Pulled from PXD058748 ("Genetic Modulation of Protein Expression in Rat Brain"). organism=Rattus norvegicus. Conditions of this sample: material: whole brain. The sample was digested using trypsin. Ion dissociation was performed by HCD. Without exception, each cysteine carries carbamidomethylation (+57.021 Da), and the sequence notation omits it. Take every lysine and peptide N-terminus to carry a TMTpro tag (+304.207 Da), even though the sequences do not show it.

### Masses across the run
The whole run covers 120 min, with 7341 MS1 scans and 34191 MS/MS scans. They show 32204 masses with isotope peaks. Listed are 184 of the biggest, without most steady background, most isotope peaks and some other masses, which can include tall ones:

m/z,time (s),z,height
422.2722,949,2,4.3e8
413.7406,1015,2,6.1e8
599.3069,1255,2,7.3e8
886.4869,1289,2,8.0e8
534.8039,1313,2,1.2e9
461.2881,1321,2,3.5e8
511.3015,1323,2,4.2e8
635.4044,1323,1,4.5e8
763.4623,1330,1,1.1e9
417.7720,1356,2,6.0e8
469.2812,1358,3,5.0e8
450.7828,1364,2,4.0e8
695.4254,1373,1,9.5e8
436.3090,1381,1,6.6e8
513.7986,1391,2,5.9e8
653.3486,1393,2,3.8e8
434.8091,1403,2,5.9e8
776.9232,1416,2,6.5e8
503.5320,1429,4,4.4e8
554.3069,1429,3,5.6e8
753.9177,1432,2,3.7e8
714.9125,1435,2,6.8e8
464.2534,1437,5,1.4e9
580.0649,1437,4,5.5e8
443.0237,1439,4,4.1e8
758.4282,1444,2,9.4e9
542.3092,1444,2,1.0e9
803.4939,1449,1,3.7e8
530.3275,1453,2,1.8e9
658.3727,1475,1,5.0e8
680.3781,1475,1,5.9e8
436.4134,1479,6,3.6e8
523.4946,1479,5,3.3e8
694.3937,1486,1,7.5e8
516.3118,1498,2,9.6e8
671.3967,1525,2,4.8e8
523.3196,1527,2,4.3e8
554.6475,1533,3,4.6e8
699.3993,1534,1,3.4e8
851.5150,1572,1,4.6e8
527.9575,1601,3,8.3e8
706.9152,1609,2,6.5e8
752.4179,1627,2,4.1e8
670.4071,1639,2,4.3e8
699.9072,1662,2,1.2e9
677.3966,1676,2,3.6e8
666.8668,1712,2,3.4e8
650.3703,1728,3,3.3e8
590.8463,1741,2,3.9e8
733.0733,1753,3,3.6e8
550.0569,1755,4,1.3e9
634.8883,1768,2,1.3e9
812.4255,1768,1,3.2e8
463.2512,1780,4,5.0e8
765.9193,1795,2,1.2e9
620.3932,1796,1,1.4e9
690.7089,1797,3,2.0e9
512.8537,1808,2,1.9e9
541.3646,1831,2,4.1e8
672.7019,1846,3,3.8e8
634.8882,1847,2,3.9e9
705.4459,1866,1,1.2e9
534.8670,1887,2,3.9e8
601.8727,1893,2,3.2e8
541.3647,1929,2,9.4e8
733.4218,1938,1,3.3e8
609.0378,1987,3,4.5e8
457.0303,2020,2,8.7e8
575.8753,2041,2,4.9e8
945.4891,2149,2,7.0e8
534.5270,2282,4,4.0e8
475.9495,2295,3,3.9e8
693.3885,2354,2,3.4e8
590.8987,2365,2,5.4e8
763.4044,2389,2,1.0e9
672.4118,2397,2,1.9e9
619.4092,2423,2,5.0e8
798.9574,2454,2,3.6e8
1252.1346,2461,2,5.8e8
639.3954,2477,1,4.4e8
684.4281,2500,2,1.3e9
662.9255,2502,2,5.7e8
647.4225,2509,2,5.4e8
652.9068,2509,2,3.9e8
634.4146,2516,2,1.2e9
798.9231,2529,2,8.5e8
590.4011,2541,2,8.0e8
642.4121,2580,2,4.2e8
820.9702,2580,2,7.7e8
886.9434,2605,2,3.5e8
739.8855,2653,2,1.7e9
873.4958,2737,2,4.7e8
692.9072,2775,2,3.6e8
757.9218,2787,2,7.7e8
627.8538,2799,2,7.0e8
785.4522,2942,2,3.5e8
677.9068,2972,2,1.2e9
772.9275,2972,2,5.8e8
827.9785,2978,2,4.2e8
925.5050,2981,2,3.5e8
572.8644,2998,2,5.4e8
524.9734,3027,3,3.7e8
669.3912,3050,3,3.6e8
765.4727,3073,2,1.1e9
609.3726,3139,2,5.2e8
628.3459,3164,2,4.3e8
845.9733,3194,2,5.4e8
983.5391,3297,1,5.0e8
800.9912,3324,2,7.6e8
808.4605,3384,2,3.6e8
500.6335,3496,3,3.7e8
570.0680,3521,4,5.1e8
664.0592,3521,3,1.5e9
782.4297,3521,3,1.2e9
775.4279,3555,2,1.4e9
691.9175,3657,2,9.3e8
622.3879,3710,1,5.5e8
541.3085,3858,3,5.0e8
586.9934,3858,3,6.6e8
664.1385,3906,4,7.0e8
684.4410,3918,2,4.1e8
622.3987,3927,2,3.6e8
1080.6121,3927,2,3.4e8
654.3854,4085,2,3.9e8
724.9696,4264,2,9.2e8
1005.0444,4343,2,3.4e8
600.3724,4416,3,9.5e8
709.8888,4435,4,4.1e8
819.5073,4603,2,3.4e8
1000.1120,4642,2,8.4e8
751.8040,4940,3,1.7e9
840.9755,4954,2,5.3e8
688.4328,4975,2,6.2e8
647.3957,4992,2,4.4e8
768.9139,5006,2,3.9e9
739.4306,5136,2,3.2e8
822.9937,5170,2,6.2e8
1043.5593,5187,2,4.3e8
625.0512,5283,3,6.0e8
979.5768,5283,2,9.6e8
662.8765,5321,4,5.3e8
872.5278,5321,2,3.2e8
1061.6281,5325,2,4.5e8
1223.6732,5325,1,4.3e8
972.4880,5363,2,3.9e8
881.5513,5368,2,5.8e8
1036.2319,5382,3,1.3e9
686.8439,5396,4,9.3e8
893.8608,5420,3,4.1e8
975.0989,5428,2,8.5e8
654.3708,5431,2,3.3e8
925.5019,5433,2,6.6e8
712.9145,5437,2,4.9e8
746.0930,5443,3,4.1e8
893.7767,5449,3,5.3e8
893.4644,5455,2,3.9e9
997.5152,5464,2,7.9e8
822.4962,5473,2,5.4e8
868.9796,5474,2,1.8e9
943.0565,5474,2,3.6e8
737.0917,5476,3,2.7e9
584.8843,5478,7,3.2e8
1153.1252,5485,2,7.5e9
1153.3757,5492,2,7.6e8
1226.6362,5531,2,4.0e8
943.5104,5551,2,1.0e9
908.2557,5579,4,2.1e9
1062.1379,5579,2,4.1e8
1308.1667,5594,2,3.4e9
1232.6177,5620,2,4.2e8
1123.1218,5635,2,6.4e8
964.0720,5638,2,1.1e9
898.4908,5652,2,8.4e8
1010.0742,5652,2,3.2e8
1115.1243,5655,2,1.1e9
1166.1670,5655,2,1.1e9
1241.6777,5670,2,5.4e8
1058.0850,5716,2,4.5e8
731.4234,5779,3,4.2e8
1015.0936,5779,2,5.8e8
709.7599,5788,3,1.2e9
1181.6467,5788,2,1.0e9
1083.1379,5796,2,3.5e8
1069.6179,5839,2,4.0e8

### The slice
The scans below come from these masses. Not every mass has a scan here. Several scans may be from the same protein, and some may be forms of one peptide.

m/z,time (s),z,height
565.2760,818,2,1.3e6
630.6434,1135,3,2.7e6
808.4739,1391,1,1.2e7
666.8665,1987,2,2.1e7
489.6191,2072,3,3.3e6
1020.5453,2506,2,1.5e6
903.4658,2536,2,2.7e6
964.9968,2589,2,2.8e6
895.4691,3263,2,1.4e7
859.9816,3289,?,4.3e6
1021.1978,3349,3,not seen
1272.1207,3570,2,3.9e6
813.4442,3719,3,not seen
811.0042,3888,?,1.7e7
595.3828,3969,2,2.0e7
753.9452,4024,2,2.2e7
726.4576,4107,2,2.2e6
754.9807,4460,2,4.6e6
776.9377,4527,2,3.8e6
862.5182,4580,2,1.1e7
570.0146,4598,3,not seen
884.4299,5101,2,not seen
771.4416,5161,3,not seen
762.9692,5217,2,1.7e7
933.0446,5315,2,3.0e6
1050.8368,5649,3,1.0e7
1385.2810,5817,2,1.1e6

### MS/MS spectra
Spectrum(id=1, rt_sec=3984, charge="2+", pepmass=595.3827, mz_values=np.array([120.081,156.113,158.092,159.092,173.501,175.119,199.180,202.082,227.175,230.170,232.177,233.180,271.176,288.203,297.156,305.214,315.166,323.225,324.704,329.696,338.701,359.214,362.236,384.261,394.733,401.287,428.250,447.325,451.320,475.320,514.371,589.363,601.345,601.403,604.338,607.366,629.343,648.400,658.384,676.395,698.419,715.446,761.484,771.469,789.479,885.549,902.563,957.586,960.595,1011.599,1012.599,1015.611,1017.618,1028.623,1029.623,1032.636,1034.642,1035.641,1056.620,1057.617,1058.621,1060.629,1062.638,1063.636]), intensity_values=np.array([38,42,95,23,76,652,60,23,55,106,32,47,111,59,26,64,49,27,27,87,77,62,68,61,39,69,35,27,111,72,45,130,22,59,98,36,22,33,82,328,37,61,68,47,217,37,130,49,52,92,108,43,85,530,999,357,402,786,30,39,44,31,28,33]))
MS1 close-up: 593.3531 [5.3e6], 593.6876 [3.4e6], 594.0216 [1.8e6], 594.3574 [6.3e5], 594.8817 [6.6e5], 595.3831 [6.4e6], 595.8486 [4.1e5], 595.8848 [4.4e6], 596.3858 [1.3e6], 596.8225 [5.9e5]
Ion assignments:
* 158.092 = y1-17
* 175.119 = y1
* 271.176 = y2-17
* 288.203 = y2
* 297.156 = internal LNS-18
* 305.214 = whole tag
* 315.166 = internal LNS
* 362.236 = b1
* 384.261 = y3-17
* 401.287 = y3
* 428.250 = internal LNSI
* 447.325 = a2
* 475.320 = b2
* 514.371 = y4
* 589.363 = b3
* 601.403 = y5
* 648.400 = a4
* 658.384 = b4-18
* 676.395 = b4
* 698.419 = y6-17
* 715.446 = y6
* 761.484 = a5
* 771.469 = b5-18
* 789.479 = b5
* 902.563 = b6
Rank 1: GLNSIILR
Conf.: likely

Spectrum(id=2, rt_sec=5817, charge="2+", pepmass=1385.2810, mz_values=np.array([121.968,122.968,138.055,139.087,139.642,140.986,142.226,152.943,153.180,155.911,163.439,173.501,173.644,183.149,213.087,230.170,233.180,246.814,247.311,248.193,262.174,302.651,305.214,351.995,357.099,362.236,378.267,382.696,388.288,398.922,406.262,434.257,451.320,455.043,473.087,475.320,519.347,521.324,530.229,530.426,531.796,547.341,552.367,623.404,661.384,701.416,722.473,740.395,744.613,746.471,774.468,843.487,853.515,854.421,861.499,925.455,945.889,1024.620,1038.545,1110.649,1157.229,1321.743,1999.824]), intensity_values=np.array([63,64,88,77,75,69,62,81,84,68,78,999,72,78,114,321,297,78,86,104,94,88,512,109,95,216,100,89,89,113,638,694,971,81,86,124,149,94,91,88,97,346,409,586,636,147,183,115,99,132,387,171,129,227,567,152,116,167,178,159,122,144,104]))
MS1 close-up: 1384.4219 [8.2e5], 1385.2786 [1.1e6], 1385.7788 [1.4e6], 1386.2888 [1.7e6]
Ion assignments:
* 213.087 = internal PD
* 305.214 = whole tag
* 406.262 = a1
* 434.257 = b1
* 451.320 = y1
* 519.347 = a2
* 547.341 = b2
* 552.367 = y2
* 623.404 = y3
* 661.384 = b3
* 722.473 = y4
* 746.471 = a4
* 774.468 = b4
* 843.487 = b5-18
* 853.515 = y5
* 861.499 = b5
* 1110.649 = y8
Rank 1: EINLSPDSTSVIVSGLMVATK
Conf.: confident

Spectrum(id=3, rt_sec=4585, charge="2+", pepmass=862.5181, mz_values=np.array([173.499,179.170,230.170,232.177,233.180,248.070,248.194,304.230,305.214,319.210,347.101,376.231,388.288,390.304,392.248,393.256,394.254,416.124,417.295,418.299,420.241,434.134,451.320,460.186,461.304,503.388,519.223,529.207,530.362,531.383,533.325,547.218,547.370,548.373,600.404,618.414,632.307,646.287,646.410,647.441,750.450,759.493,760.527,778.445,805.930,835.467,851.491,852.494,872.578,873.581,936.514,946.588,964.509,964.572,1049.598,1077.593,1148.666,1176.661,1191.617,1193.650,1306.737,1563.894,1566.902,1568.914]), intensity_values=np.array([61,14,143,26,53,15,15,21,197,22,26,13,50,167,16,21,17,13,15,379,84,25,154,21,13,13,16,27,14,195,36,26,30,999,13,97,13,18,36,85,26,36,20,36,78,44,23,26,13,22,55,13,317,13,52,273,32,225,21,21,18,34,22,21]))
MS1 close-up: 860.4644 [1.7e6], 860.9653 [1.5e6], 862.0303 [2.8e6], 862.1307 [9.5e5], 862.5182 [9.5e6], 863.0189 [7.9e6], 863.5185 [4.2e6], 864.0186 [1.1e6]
Ion assignments:
* 248.070 = internal SC
* 305.214 = whole tag
* 347.101 = internal CGE
* 390.304 = a1
* 418.299 = b1
* 434.134 = internal SCGE
* 451.320 = y1
* 460.186 = internal CGEL
* 503.388 = a2
* 530.362 = y2-18
* 531.383 = b2
* 548.373 = y2
* 600.404 = b3-18
* 618.414 = b3
* 647.441 = y3
* 750.450 = a4
* 760.527 = y4
* 778.445 = b4
* 835.467 = b5
* 936.514 = a6
* 946.588 = y6
* 964.509 = b6
* 1049.598 = a7
* 1077.593 = b7
* 1148.666 = a8
* 1176.661 = b8
* 1193.650 = y8
* 1306.737 = y9
Rank 1: ILSCGELVPK
Conf.: confident
Probable co-eluting peptide: DILLISQNAK, 2+, precursor 862.03. Ions: b2 533.325, b3 646.410, b4 759.493, y5 851.491, b5 872.578, y6 964.572

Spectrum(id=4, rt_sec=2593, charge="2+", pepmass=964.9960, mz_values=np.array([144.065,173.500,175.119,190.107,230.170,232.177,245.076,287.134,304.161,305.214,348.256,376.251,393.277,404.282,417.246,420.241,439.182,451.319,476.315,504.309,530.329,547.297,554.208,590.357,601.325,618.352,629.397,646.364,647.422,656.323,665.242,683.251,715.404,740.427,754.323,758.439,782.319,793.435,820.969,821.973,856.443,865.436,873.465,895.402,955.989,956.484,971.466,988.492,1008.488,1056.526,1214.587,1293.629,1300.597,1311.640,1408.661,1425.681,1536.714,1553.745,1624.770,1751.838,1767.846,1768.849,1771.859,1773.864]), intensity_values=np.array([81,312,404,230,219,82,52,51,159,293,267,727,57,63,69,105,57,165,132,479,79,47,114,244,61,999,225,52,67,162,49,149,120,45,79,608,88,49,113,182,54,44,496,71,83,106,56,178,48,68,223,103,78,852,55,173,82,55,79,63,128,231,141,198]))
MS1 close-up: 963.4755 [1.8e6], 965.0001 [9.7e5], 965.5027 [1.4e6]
Ion assignments:
* 175.119 = y1
* 245.076 = internal ED
* 287.134 = y2-17
* 304.161 = y2
* 305.214 = whole tag
* 348.256 = a1
* 376.251 = b1
* 417.246 = y3
* 439.182 = internal PPED
* 476.315 = a2
* 504.309 = b2
* 530.329 = y4
* 554.208 = internal PPEDD
* 590.357 = a3
* 601.325 = b3-17
* 618.352 = b3
* 629.397 = y5
* 656.323 = y11(2+)
* 683.251 = internal PPEDDE
* 715.404 = b4
* 740.427 = y6-18
* 758.439 = y6
* 856.443 = y7-17
* 873.465 = y7
* 955.989 = precursor-18(2+)
* 956.484 = precursor-17(2+)
* 971.466 = y8-17
* 988.492 = y8
* 1056.526 = b7
* 1214.587 = y10
* 1293.629 = y11-18
* 1300.597 = b9
* 1311.640 = y11
* 1408.661 = y12-17
* 1425.681 = y12
* 1536.714 = y13-17
* 1553.745 = y13
Rank 1: AQNPPEDDEVLIER
Conf.: confident

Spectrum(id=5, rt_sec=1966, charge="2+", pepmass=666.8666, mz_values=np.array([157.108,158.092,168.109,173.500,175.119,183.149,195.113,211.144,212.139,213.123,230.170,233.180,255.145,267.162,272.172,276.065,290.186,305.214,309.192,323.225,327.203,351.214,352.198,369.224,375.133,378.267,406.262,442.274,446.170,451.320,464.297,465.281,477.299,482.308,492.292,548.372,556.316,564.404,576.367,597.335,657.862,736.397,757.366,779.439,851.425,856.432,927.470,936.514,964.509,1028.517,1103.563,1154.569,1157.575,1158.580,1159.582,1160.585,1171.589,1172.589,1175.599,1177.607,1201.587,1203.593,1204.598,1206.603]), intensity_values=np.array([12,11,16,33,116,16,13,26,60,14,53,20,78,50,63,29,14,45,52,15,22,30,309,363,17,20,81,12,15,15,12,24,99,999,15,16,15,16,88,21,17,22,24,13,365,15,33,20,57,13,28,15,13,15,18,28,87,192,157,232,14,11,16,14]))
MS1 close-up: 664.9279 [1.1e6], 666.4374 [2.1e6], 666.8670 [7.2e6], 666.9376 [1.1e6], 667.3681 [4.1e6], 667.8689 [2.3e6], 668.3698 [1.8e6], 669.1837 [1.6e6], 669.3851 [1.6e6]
Ion assignments:
* 157.108 = y1-18
* 158.092 = y1-17
* 175.119 = y1
* 183.149 = internal IP-28
* 195.113 = internal PP
* 211.144 = internal IP
* 255.145 = y2-17
* 272.172 = y2
* 276.065 = internal CD
* 305.214 = whole tag
* 351.214 = y3-18
* 352.198 = y3-17
* 369.224 = y3
* 375.133 = internal VCD
* 378.267 = a1
* 406.262 = b1
* 446.170 = internal AVCD
* 464.297 = y4-18
* 465.281 = y4-17
* 477.299 = b2
* 482.308 = y4
* 548.372 = a3
* 576.367 = b3
* 597.335 = y5
* 657.862 = precursor-18(2+)
* 736.397 = b4
* 757.366 = y6
* 851.425 = b5
* 856.432 = y7
* 927.470 = y8
* 936.514 = a6
* 964.509 = b6
Rank 1: TAVCDIPPR
Conf.: confident

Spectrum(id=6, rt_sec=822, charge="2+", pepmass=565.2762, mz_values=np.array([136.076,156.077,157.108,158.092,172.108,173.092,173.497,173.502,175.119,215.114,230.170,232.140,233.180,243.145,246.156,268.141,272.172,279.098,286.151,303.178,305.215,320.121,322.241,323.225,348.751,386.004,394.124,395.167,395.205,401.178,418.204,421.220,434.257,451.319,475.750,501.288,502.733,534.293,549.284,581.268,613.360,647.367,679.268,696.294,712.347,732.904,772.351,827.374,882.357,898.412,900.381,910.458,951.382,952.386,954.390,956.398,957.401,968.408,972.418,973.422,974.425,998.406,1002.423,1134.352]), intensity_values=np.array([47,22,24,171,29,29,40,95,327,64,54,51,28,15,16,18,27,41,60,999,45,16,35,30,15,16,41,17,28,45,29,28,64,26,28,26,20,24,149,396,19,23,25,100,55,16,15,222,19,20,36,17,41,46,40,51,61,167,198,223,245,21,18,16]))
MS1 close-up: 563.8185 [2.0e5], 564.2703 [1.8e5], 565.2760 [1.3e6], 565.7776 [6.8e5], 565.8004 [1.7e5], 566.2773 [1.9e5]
Ion assignments:
* 136.076 = immonium Y
* 157.108 = y1-18
* 158.092 = y1-17
* 175.119 = y1
* 215.114 = y2-17
* 232.140 = y2
* 279.098 = internal DY
* 286.151 = y3-17
* 303.178 = y3
* 305.215 = whole tag
* 394.124 = internal DYD
* 401.178 = y4-17
* 418.204 = y4
* 434.257 = b1
* 549.284 = b2
* 581.268 = y5
* 679.268 = y6-17
* 696.294 = y6
* 712.347 = b3
* 827.374 = b4
* 898.412 = b5
Rank 1: EDYDAGR
Conf.: confident

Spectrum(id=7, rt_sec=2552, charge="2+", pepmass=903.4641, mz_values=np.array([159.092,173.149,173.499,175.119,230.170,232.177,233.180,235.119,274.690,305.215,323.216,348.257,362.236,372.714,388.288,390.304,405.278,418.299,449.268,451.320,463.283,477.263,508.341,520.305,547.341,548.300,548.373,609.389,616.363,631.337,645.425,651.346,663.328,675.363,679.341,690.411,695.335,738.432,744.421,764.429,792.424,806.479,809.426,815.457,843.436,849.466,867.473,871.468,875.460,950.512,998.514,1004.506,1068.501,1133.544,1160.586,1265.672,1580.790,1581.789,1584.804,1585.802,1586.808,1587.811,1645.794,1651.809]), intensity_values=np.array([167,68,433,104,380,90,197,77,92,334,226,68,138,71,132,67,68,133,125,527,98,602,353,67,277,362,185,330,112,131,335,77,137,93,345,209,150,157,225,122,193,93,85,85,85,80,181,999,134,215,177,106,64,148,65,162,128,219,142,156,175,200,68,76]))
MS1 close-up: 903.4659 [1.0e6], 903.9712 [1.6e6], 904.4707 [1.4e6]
Ion assignments:
* 305.215 = whole tag
* 362.236 = b1
* 449.268 = a2
* 451.320 = y1
* 477.263 = b2
* 508.341 = y2
* 520.305 = a3
* 548.300 = b3
* 609.389 = y3
* 651.346 = a4
* 679.341 = b4
* 738.432 = y4
* 764.429 = a5
* 792.424 = b5
* 849.466 = y5-18
* 867.473 = y5
* 871.468 = precursor-64(2+)
* 875.460 = b6-64
* 950.512 = y6-64
* 1004.506 = b7-64
* 1068.501 = b7
* 1133.544 = b8-64
* 1265.672 = y9-64
Rank 1: GDAMIM(+15.99)EETGK
Conf.: likely
Competing matches: GDAM(+15.99)IMEETGK (unlikely)
Same sequence; the site is what is uncertain.

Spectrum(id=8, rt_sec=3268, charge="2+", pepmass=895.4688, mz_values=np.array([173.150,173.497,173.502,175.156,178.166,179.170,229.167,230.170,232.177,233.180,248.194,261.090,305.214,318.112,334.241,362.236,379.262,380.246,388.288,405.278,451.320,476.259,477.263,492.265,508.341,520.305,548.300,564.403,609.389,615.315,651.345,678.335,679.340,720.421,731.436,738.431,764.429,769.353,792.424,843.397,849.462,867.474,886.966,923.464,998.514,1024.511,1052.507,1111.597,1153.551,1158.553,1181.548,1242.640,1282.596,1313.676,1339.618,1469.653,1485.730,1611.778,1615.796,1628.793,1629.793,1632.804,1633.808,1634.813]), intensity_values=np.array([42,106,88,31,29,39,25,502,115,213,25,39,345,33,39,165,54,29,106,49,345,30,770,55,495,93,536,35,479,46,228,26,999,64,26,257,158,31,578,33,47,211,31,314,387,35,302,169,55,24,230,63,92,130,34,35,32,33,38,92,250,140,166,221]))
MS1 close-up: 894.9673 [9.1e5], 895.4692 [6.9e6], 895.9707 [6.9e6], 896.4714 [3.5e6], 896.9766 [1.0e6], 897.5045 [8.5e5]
Ion assignments:
* 261.090 = internal ME
* 305.214 = whole tag
* 318.112 = internal DAM
* 334.241 = a1
* 362.236 = b1
* 451.320 = y1
* 477.263 = b2
* 508.341 = y2
* 520.305 = a3
* 548.300 = b3
* 609.389 = y3
* 651.345 = a4
* 679.340 = b4
* 720.421 = y4-18
* 738.431 = y4
* 764.429 = a5
* 792.424 = b5
* 849.462 = y5-18
* 867.474 = y5
* 923.464 = b6
* 998.514 = y6
* 1024.511 = a7
* 1052.507 = b7
* 1111.597 = y7
* 1153.551 = a8
* 1181.548 = b8
* 1242.640 = y8
* 1282.596 = b9
* 1313.676 = y9
* 1339.618 = b10
Rank 1: GDAMIMEETGK
Conf.: confident

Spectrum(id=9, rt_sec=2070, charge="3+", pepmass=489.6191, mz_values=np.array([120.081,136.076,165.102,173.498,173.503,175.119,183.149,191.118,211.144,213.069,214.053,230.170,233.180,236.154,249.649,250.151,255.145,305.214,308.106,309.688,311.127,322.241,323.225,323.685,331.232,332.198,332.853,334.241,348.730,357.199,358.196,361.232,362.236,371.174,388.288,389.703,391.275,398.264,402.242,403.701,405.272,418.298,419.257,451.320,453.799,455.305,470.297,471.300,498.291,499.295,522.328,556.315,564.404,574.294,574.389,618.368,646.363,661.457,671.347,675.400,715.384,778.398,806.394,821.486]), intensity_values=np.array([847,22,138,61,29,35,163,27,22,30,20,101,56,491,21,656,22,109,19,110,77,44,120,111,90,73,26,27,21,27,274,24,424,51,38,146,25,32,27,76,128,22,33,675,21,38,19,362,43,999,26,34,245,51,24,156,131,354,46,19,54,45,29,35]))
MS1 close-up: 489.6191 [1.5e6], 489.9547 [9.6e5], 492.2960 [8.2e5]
Ion assignments:
* 120.081 = immonium F
* 183.149 = internal PI-28
* 211.144 = internal PI
* 250.151 = b2(2+)
* 305.214 = whole tag
* 308.106 = internal FC
* 323.685 = b3(2+)
* 331.232 = y3(2+)
* 334.241 = a1
* 362.236 = b1
* 371.174 = internal CPI
* 403.701 = b4(2+)
* 451.320 = y1
* 471.300 = a2
* 499.295 = b2
* 564.404 = y2
* 618.368 = a3
* 646.363 = b3
* 661.457 = y3
* 778.398 = a4
* 806.394 = b4
* 821.486 = y4
Rank 1: GHFCPIK
Conf.: probable

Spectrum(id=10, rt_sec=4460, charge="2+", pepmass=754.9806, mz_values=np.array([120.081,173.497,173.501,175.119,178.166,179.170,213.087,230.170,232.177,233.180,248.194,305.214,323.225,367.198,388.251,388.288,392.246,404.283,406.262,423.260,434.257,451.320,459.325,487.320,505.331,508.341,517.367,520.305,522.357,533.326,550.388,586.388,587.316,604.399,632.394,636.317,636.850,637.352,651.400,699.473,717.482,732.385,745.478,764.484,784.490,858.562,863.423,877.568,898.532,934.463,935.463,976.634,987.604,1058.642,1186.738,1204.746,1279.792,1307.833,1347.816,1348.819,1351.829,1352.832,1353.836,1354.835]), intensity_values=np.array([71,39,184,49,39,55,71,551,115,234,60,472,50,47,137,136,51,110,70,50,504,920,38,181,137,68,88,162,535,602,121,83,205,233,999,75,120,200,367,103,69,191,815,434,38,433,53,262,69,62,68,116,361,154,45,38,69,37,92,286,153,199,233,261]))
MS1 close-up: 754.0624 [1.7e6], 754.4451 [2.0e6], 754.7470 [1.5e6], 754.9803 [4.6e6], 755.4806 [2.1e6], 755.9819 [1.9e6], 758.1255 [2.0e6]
Ion assignments:
* 305.214 = whole tag
* 406.262 = a1
* 434.257 = b1
* 451.320 = y1
* 505.331 = a2
* 522.357 = y2
* 533.326 = b2
* 604.399 = a3
* 632.394 = b3
* 651.400 = y3
* 717.482 = a4
* 745.478 = b4
* 764.484 = y4
* 858.562 = b5
* 877.568 = y5
* 976.634 = y6
* 987.604 = b6
* 1058.642 = b7
Rank 1: EVVLLEAK
Conf.: likely

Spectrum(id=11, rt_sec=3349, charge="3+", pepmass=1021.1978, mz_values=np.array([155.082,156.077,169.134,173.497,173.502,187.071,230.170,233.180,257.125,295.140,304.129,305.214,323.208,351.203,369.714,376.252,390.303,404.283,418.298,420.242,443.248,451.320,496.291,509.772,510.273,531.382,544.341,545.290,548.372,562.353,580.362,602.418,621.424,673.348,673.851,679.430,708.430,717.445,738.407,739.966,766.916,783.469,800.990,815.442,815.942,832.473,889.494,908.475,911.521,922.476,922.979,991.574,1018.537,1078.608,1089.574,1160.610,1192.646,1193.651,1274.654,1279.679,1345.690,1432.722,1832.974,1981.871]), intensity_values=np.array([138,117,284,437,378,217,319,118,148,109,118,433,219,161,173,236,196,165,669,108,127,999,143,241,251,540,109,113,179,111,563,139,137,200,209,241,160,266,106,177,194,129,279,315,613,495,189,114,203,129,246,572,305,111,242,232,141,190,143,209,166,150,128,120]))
Ion assignments:
* 155.082 = internal PG
* 187.071 = internal AD
* 257.125 = internal AAN
* 305.214 = whole tag
* 351.203 = internal PGPV
* 390.303 = a1
* 418.298 = b1
* 451.320 = y1
* 496.291 = y6(2+)
* 531.382 = b2
* 562.353 = y2-18
* 580.362 = y2
* 602.418 = b3
* 679.430 = y3
* 717.445 = b4
* 738.407 = y12(2+)
* 766.916 = y13(2+)
* 815.442 = y14(2+)
* 815.942 = y14(2+) iso1
* 832.473 = b5
* 889.494 = b6
* 991.574 = y6
* 1018.537 = b7
* 1078.608 = y7
* 1089.574 = b8
* 1160.610 = b9
* 1192.646 = y9
* 1193.651 = y9 iso1
* 1274.654 = b10
* 1279.679 = y10
* 1345.690 = b11
* 1432.722 = b12
Rank 1: IIADDGEAANASPGPVSGGSPSQVEK
Conf.: confident

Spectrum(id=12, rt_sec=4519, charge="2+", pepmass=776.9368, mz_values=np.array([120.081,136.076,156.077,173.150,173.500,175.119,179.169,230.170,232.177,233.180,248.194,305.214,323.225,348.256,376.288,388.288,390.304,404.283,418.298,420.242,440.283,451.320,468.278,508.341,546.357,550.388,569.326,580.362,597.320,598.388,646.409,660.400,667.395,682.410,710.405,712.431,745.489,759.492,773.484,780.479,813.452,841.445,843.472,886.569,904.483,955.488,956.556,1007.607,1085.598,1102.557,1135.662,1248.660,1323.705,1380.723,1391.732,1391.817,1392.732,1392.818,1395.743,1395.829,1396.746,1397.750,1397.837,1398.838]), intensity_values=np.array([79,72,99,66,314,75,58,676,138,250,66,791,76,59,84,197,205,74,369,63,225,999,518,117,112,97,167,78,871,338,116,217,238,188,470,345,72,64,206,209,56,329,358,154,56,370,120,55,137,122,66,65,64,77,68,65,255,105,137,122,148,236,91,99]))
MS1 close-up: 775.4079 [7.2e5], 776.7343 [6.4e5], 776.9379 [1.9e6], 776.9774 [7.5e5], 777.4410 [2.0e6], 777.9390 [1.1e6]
Ion assignments:
* 120.081 = immonium F
* 136.076 = immonium Y
* 305.214 = whole tag
* 440.283 = a1
* 451.320 = y1
* 468.278 = b1
* 569.326 = a2
* 597.320 = b2
* 598.388 = y2
* 682.410 = a3
* 710.405 = b3
* 712.431 = y3
* 813.452 = a4
* 841.445 = b4
* 843.472 = y4
* 955.488 = b5
* 956.556 = y5
* 1085.598 = y6
* 1102.557 = b6
Rank 1: YEIMNFK
Conf.: confident

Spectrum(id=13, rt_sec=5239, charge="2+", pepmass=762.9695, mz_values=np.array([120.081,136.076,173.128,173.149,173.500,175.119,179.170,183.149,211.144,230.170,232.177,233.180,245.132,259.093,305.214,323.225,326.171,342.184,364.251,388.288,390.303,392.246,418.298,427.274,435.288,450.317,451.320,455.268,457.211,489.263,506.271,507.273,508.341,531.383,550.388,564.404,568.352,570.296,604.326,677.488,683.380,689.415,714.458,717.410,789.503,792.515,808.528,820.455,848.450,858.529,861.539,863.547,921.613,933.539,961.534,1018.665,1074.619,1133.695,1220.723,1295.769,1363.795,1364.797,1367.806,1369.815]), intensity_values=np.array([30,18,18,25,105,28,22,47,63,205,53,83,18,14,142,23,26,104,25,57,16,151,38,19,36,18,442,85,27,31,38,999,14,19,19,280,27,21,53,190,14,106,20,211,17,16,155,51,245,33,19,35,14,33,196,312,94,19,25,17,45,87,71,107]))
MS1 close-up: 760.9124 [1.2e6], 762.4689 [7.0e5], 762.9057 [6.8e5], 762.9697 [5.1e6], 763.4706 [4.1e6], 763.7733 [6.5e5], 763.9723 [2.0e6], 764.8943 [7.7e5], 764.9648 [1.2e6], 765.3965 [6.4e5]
Ion assignments:
* 183.149 = internal PI-28
* 211.144 = internal PI
* 245.132 = internal IM
* 305.214 = whole tag
* 326.171 = internal DPI
* 342.184 = internal PIM
* 364.251 = a1
* 392.246 = b1
* 451.320 = y1
* 455.268 = internal PIML
* 457.211 = internal DPIM
* 489.263 = b2-18
* 507.273 = b2
* 564.404 = y2
* 568.352 = internal PIMLL
* 604.326 = b3
* 677.488 = y3
* 689.415 = a4
* 717.410 = b4
* 808.528 = y4
* 820.455 = a5
* 848.450 = b5
* 921.613 = y5
* 933.539 = a6
* 961.534 = b6
* 1018.665 = y6
* 1074.619 = b7
* 1133.695 = y7
Rank 1: SDPIMLLK
Conf.: confident

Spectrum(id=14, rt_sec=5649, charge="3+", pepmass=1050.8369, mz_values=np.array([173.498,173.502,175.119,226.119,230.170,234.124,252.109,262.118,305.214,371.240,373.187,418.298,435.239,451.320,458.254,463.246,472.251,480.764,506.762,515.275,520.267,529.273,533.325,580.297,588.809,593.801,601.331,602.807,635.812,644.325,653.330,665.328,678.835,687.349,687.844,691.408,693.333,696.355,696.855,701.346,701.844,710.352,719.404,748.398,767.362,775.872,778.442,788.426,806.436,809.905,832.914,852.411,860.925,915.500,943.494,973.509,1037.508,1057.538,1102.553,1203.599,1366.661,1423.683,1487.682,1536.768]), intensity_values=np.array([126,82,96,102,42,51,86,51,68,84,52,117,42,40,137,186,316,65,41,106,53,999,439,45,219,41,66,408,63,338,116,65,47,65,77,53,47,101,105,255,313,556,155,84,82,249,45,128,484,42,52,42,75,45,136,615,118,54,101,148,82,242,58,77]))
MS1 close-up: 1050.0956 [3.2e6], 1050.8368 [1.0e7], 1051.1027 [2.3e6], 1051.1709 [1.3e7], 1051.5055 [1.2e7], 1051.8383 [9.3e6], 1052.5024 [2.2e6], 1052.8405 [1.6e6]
Ion assignments:
* 175.119 = y1
* 226.119 = internal PQ
* 234.124 = internal NF-28
* 252.109 = internal HN
* 262.118 = internal NF
* 305.214 = whole tag
* 371.240 = y3-64
* 373.187 = internal PQF
* 418.298 = b1
* 435.239 = y3
* 463.246 = b5-18(2+)
* 472.251 = b5(2+)
* 520.267 = b6-18(2+)
* 529.273 = b6(2+)
* 533.325 = b2
* 593.801 = b7-18(2+)
* 601.331 = y5-64
* 602.807 = b7(2+)
* 644.325 = b8-18(2+)
* 653.330 = b8(2+)
* 665.328 = y5
* 691.408 = a3
* 701.346 = b9-18(2+)
* 701.844 = b9-17(2+)
* 710.352 = b9(2+)
* 719.404 = b3
* 748.398 = y6-64
* 767.362 = b10-17(2+)
* 775.872 = b10(2+)
* 778.442 = a4
* 788.426 = b4-18
* 806.436 = b4
* 852.411 = b12-17(2+)
* 860.925 = b12(2+)
* 915.500 = a5
* 943.494 = b5
* 973.509 = y8-64
* 1037.508 = y8
* 1057.538 = b6
* 1102.553 = y9-64
* 1203.599 = y10-64
* 1366.661 = y11-64
* 1423.683 = y12-64
* 1487.682 = y12
* 1536.768 = y13-64
Rank 1: LDWSHNFTNMLGYTEPQFTELM(+15.99)R
Conf.: confident

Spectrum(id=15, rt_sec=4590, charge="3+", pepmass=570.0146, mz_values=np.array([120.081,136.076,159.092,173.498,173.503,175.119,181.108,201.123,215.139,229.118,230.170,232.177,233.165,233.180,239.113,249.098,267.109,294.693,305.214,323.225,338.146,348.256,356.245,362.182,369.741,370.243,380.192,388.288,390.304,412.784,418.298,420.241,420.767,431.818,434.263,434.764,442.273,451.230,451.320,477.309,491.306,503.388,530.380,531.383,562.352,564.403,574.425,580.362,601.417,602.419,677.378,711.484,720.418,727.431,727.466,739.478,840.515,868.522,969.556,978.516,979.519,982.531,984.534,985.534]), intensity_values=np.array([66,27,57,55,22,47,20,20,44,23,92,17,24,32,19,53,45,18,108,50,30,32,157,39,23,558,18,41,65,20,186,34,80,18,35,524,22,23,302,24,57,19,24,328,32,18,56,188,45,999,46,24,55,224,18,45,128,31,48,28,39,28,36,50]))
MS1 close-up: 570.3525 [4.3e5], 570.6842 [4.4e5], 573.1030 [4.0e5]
Ion assignments:
* 120.081 = immonium F
* 239.113 = internal HE-28
* 249.098 = internal HE-18
* 267.109 = internal HE
* 305.214 = whole tag
* 338.146 = internal AHE
* 362.182 = internal HEI-18
* 370.243 = b4(2+)
* 380.192 = internal HEI
* 390.304 = a1
* 418.298 = b1
* 434.764 = b5(2+)
* 451.230 = internal LAHE
* 451.320 = y1
* 491.306 = b6(2+)
* 503.388 = a2
* 531.383 = b2
* 562.352 = y2-18
* 574.425 = a3
* 580.362 = y2
* 602.419 = b3
* 711.484 = a4
* 727.431 = y3
* 739.478 = b4
* 840.515 = y4
* 868.522 = b5
* 969.556 = y5
Rank 1: LLAHEIFEK
Conf.: confident

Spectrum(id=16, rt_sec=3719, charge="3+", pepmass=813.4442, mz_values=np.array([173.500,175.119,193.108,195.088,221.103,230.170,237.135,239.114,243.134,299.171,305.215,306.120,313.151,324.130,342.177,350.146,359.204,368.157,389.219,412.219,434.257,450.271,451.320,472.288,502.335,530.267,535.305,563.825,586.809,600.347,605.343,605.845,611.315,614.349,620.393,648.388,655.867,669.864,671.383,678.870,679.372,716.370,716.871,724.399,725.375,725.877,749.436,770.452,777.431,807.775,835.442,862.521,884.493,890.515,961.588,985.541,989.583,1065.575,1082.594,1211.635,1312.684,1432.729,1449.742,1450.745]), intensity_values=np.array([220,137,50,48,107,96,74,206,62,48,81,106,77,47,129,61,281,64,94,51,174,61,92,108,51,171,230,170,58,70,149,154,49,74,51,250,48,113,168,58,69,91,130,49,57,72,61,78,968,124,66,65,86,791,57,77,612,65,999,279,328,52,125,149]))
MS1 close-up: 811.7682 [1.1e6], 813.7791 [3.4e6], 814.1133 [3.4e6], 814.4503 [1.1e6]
Ion assignments:
* 175.119 = y1
* 221.103 = internal HT-18
* 237.135 = internal VH
* 239.114 = internal HT
* 243.134 = internal IE
* 299.171 = internal VAQ
* 305.215 = whole tag
* 313.151 = internal PTN
* 342.177 = y3-17
* 350.146 = internal HTE-18
* 359.204 = y3
* 368.157 = internal HTE
* 412.219 = internal PTNV
* 434.257 = b1
* 472.288 = y4
* 535.305 = b2
* 563.825 = b7(2+)
* 600.347 = y5
* 605.343 = b8-18(2+)
* 605.845 = b8-18(2+) iso1
* 611.315 = internal PTNVAQ
* 614.349 = b8(2+)
* 620.393 = a3
* 648.388 = b3
* 669.864 = b9-18(2+)
* 671.383 = y6
* 678.870 = b9(2+)
* 679.372 = b9(2+) iso1
* 716.370 = y13-18(2+)
* 716.871 = y13-18(2+) iso1
* 725.375 = y13(2+)
* 725.877 = y13(2+) iso1
* 749.436 = a4
* 770.452 = y7
* 777.431 = b4
* 807.775 = precursor-17(3+)
* 862.521 = a5
* 884.493 = y8
* 890.515 = b5
* 961.588 = a6
* 985.541 = y9
* 989.583 = b6
* 1065.575 = y10-17
* 1082.594 = y10
* 1211.635 = y11
* 1312.684 = y12
* 1432.729 = y13-17
* 1449.742 = y13
* 1450.745 = y13 iso1
Rank 1: ETIELVHTEPTNVAQLPSR
Conf.: confident

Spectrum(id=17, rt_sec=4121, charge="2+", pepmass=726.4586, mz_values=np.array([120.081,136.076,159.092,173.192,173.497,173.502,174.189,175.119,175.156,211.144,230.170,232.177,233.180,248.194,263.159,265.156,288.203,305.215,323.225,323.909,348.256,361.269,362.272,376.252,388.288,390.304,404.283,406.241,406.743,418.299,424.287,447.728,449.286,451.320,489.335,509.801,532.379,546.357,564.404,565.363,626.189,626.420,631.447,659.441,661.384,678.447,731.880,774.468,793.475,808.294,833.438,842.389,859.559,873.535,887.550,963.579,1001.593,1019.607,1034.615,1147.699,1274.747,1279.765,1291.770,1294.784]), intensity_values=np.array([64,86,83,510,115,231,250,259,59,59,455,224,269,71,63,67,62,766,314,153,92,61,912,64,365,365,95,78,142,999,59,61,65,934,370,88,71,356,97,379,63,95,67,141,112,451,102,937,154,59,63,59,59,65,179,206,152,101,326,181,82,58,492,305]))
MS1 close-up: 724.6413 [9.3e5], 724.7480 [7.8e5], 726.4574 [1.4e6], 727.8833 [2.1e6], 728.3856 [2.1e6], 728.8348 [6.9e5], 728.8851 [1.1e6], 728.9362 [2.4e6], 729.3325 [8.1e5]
Ion assignments:
* 305.215 = whole tag
* 390.304 = a1
* 418.299 = b1
* 451.320 = y1
* 489.335 = b2
* 546.357 = b3
* 565.363 = y2
* 631.447 = a4
* 659.441 = b4
* 678.447 = y3
* 774.468 = b5
* 793.475 = y4
* 859.559 = a6
* 887.550 = b6
* 963.579 = y6
* 1001.593 = b7
* 1034.615 = y7
Rank 1: LAGLDINK
Conf.: confident

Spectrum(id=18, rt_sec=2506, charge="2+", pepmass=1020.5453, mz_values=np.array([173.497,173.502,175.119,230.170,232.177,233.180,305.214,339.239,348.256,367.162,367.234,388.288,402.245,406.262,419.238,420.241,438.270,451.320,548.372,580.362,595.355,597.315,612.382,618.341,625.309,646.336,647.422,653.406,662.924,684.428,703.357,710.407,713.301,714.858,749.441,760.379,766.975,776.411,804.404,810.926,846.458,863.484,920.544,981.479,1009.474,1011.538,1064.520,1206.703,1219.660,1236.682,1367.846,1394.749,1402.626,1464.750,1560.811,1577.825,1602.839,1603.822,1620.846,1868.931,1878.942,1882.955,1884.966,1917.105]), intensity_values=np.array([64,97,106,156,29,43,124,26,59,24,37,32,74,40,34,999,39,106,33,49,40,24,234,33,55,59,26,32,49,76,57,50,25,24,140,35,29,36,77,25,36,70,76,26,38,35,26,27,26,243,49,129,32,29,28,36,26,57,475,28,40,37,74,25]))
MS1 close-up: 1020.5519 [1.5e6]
Ion assignments:
* 175.119 = y1
* 305.214 = whole tag
* 367.234 = internal PIGV
* 402.245 = y4
* 420.241 = b1
* 438.270 = internal PIGVA
* 595.355 = y6-17
* 612.382 = y6
* 618.341 = a3
* 625.309 = internal PYINH
* 646.336 = b3
* 703.357 = b4
* 714.858 = b10(2+)
* 749.441 = y7
* 776.411 = a5
* 804.404 = b5
* 810.926 = y15(2+)
* 846.458 = y8-17
* 863.484 = y8
* 1011.538 = precursor-18(2+)
* 1064.520 = b7
* 1219.660 = y11-17
* 1236.682 = y11
* 1394.749 = y13
* 1602.839 = y15-18
* 1603.822 = y15-17
* 1620.846 = y15
Rank 1: DPEGTPYINHPIGVAR
Conf.: confident

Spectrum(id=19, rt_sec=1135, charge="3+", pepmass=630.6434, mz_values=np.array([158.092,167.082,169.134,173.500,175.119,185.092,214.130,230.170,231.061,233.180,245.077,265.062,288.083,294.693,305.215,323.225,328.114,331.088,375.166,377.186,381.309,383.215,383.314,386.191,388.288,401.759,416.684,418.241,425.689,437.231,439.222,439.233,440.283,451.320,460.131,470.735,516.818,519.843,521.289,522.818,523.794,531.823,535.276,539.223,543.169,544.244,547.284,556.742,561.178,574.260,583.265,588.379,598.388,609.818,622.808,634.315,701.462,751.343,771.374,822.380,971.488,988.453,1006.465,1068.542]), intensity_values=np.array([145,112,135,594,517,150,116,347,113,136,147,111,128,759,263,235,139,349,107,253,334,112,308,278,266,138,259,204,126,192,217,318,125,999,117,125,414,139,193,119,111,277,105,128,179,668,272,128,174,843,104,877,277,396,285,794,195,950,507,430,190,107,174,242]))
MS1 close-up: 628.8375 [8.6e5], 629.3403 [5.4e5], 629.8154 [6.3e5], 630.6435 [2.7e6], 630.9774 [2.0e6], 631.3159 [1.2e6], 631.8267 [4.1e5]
Ion assignments:
* 158.092 = y1-17
* 175.119 = y1
* 305.215 = whole tag
* 377.186 = y7-18(2+)
* 386.191 = y7(2+)
* 418.241 = y4
* 521.289 = b2
* 547.284 = y5
* 634.315 = y6
* 751.343 = b4
* 771.374 = y7
* 822.380 = b5
* 971.488 = y9
* 988.453 = b7-18
* 1006.465 = b7
* 1068.542 = y10
Rank 1: TDDDAPSLHSETAAR
Conf.: confident

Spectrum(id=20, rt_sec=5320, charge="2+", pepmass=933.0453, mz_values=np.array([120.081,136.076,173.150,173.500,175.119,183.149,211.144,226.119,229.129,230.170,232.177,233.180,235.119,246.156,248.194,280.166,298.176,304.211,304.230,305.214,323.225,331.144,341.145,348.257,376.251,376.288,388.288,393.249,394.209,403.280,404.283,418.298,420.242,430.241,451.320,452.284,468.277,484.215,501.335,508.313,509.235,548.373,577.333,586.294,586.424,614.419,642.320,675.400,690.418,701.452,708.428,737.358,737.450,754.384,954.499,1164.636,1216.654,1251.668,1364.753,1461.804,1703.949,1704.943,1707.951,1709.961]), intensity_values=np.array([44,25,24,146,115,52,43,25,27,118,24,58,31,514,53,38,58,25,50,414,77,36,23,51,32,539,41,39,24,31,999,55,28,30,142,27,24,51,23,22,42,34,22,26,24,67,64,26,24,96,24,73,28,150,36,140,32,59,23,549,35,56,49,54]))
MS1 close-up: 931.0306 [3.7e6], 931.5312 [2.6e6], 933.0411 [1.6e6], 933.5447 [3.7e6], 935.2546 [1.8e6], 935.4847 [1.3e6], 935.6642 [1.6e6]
Ion assignments:
* 175.119 = y1
* 183.149 = internal PL-28
* 211.144 = internal PL
* 226.119 = internal PAG
* 229.129 = y2-17
* 246.156 = y2
* 280.166 = internal PLS-18
* 298.176 = internal PLS
* 305.214 = whole tag
* 341.145 = internal GPAD
* 376.288 = a1
* 394.209 = internal PAGPA
* 404.283 = b1
* 501.335 = b2
* 508.313 = internal PLSPL
* 509.235 = internal PAGPAD
* 586.294 = y6
* 586.424 = a3
* 614.419 = b3
* 701.452 = b4
* 737.358 = y8-17
* 754.384 = y8
* 954.499 = y10
* 1164.636 = y12
* 1251.668 = y13
* 1364.753 = y14
* 1461.804 = y15
Rank 1: VPLSPLSLPAGPADAR
Conf.: confident

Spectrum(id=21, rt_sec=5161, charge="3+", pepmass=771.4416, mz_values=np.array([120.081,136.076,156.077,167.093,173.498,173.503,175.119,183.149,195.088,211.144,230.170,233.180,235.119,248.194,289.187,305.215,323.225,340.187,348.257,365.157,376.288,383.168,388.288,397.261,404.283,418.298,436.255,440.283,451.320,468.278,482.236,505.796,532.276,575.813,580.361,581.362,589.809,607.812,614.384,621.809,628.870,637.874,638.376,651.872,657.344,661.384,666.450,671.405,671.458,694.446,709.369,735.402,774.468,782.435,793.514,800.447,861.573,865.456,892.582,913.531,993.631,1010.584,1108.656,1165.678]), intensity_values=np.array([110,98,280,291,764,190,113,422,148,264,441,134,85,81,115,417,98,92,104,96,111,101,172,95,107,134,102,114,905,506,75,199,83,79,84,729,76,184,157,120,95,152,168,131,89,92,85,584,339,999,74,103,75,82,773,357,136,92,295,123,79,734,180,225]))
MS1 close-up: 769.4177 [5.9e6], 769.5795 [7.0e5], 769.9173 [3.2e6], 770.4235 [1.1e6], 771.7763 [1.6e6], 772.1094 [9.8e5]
Ion assignments:
* 136.076 = immonium Y
* 167.093 = internal GH-28
* 183.149 = internal PL-28
* 195.088 = internal GH
* 211.144 = internal PL
* 235.119 = internal HP
* 305.215 = whole tag
* 340.187 = internal PLE
* 440.283 = a1
* 451.320 = y1
* 468.278 = b1
* 505.796 = y6(2+)
* 581.362 = b2
* 614.384 = y2
* 651.872 = b9(2+)
* 666.450 = a3
* 671.405 = y3
* 694.446 = b3
* 782.435 = y4-18
* 793.514 = b4
* 800.447 = y4
* 892.582 = b5
* 913.531 = y5
* 993.631 = b6
* 1010.584 = y6
* 1108.656 = b7
* 1165.678 = b8
Rank 1: YLIVVTDGHPLEGYK
Conf.: confident

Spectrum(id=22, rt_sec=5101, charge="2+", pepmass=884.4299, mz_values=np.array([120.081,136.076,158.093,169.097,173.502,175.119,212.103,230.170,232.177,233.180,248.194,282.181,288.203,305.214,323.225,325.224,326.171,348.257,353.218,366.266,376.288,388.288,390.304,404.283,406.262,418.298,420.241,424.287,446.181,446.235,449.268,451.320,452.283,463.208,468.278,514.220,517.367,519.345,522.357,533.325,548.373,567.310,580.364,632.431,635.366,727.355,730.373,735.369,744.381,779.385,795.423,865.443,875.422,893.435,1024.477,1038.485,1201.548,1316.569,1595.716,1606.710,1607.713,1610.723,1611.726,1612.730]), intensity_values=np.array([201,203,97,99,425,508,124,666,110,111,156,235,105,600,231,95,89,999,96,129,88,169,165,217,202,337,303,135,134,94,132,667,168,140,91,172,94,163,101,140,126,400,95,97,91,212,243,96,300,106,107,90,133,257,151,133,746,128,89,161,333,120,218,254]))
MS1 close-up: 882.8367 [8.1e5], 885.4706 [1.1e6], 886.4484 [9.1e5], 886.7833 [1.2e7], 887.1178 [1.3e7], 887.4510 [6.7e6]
Ion assignments:
* 120.081 = immonium F
* 136.076 = immonium Y
* 158.093 = y1-17
* 175.119 = y1
* 282.181 = internal PAI
* 305.214 = whole tag
* 353.218 = internal PAIA
* 424.287 = a1
* 446.181 = y4-17
* 452.283 = b1
* 463.208 = y4
* 567.310 = b2
* 727.355 = y7-17
* 730.373 = b3
* 744.381 = y7
* 865.443 = a4
* 875.422 = y8
* 893.435 = b4
* 1024.477 = b5
* 1038.485 = y9
* 1201.548 = y10
* 1316.569 = y11
Rank 1: FDYYMPAIAGCR
Conf.: confident

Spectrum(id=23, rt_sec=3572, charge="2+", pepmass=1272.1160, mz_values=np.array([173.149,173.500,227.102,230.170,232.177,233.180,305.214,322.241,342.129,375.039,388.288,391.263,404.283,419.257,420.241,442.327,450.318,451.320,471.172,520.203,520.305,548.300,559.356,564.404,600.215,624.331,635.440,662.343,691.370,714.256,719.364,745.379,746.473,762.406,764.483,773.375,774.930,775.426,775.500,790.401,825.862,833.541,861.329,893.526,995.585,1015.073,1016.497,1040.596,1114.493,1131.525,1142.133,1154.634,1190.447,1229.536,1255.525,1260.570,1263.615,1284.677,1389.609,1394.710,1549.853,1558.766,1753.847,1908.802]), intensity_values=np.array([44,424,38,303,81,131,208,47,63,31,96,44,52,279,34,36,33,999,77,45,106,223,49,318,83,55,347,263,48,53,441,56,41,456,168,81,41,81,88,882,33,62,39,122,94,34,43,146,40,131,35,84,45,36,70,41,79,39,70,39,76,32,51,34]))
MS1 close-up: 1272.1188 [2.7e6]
Ion assignments:
* 227.102 = internal PE
* 305.214 = whole tag
* 342.129 = internal PED
* 391.263 = a1
* 419.257 = b1
* 451.320 = y1
* 471.172 = internal PEDE
* 520.203 = internal EENF
* 520.305 = a2
* 548.300 = b2
* 564.404 = y2
* 600.215 = internal PEDEE
* 635.440 = y3
* 662.343 = b3
* 691.370 = a4
* 714.256 = internal PEDEEN
* 719.364 = b4
* 746.473 = y4-18
* 762.406 = a5
* 764.483 = y4
* 773.375 = b5-17
* 790.401 = b5
* 893.526 = y5
* 1016.497 = b7
* 1040.596 = y6
* 1114.493 = b8-17
* 1131.525 = b8
* 1154.634 = y7
* 1260.570 = b9
* 1263.615 = precursor-17(2+)
* 1389.609 = b10
* 1394.710 = y9-18
* 1753.847 = y12
* 1908.802 = b14
Rank 1: NENGAPEDEENFEEAIK
Conf.: probable

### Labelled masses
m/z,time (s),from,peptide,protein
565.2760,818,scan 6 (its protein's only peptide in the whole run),EDYDAGR,Ncbp2 (rests on one peptide)
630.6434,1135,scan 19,TDDDAPSLHSETAAR,Grm5
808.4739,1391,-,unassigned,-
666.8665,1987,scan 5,TAVCDIPPR,Tubb2a (or a close relative)
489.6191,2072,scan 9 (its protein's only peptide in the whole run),GHFCPIK,Tiam2 (rests on one peptide)
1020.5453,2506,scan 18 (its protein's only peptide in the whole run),DPEGTPYINHPIGVAR,Hddc3 (rests on one peptide)
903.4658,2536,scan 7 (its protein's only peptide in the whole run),GDAMIM(+15.99)EETGK (site uncertain),Pa2g4 (rests on one peptide)
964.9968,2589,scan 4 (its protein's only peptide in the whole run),AQNPPEDDEVLIER,Trim56 (rests on one peptide)
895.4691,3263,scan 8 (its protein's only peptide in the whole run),GDAMIMEETGK,Pa2g4 (rests on one peptide)
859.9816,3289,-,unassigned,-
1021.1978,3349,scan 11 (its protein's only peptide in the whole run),IIADDGEAANASPGPVSGGSPSQVEK,Sphkap (rests on one peptide)
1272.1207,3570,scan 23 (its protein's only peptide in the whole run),NENGAPEDEENFEEAIK,Nae1 (rests on one peptide)
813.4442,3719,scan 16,ETIELVHTEPTNVAQLPSR,Twf2
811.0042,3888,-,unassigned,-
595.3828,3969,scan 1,GLNSIILR (uncertain),-
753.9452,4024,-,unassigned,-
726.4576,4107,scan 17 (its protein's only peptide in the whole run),LAGLDINK,Pkia (rests on one peptide)
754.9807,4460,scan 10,EVVLLEAK (uncertain),-
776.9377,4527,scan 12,YEIMNFK,Grm5
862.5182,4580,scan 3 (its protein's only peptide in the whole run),ILSCGELVPK,Ppig (rests on one peptide)
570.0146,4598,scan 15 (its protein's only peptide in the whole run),LLAHEIFEK,Supv3l1 (rests on one peptide)
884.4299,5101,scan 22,FDYYMPAIAGCR,Ada
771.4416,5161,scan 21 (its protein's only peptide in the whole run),YLIVVTDGHPLEGYK,Col6a1 (rests on one peptide)
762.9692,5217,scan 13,SDPIMLLK,Pdha1
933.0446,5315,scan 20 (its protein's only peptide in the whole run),VPLSPLSLPAGPADAR,Crtc2 (rests on one peptide)
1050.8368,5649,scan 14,LDWSHNFTNMLGYTEPQFTELM(+15.99)R,a variant or close relative of Cs
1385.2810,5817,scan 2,EINLSPDSTSVIVSGLMVATK,Fn1

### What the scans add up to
- Scans 12 and 19: 2 peptides of Metabotropic glutamate receptor 5 (Grm5, P31424). These scans cover residues 465-471 and 1031-1045 of its 1203 residues.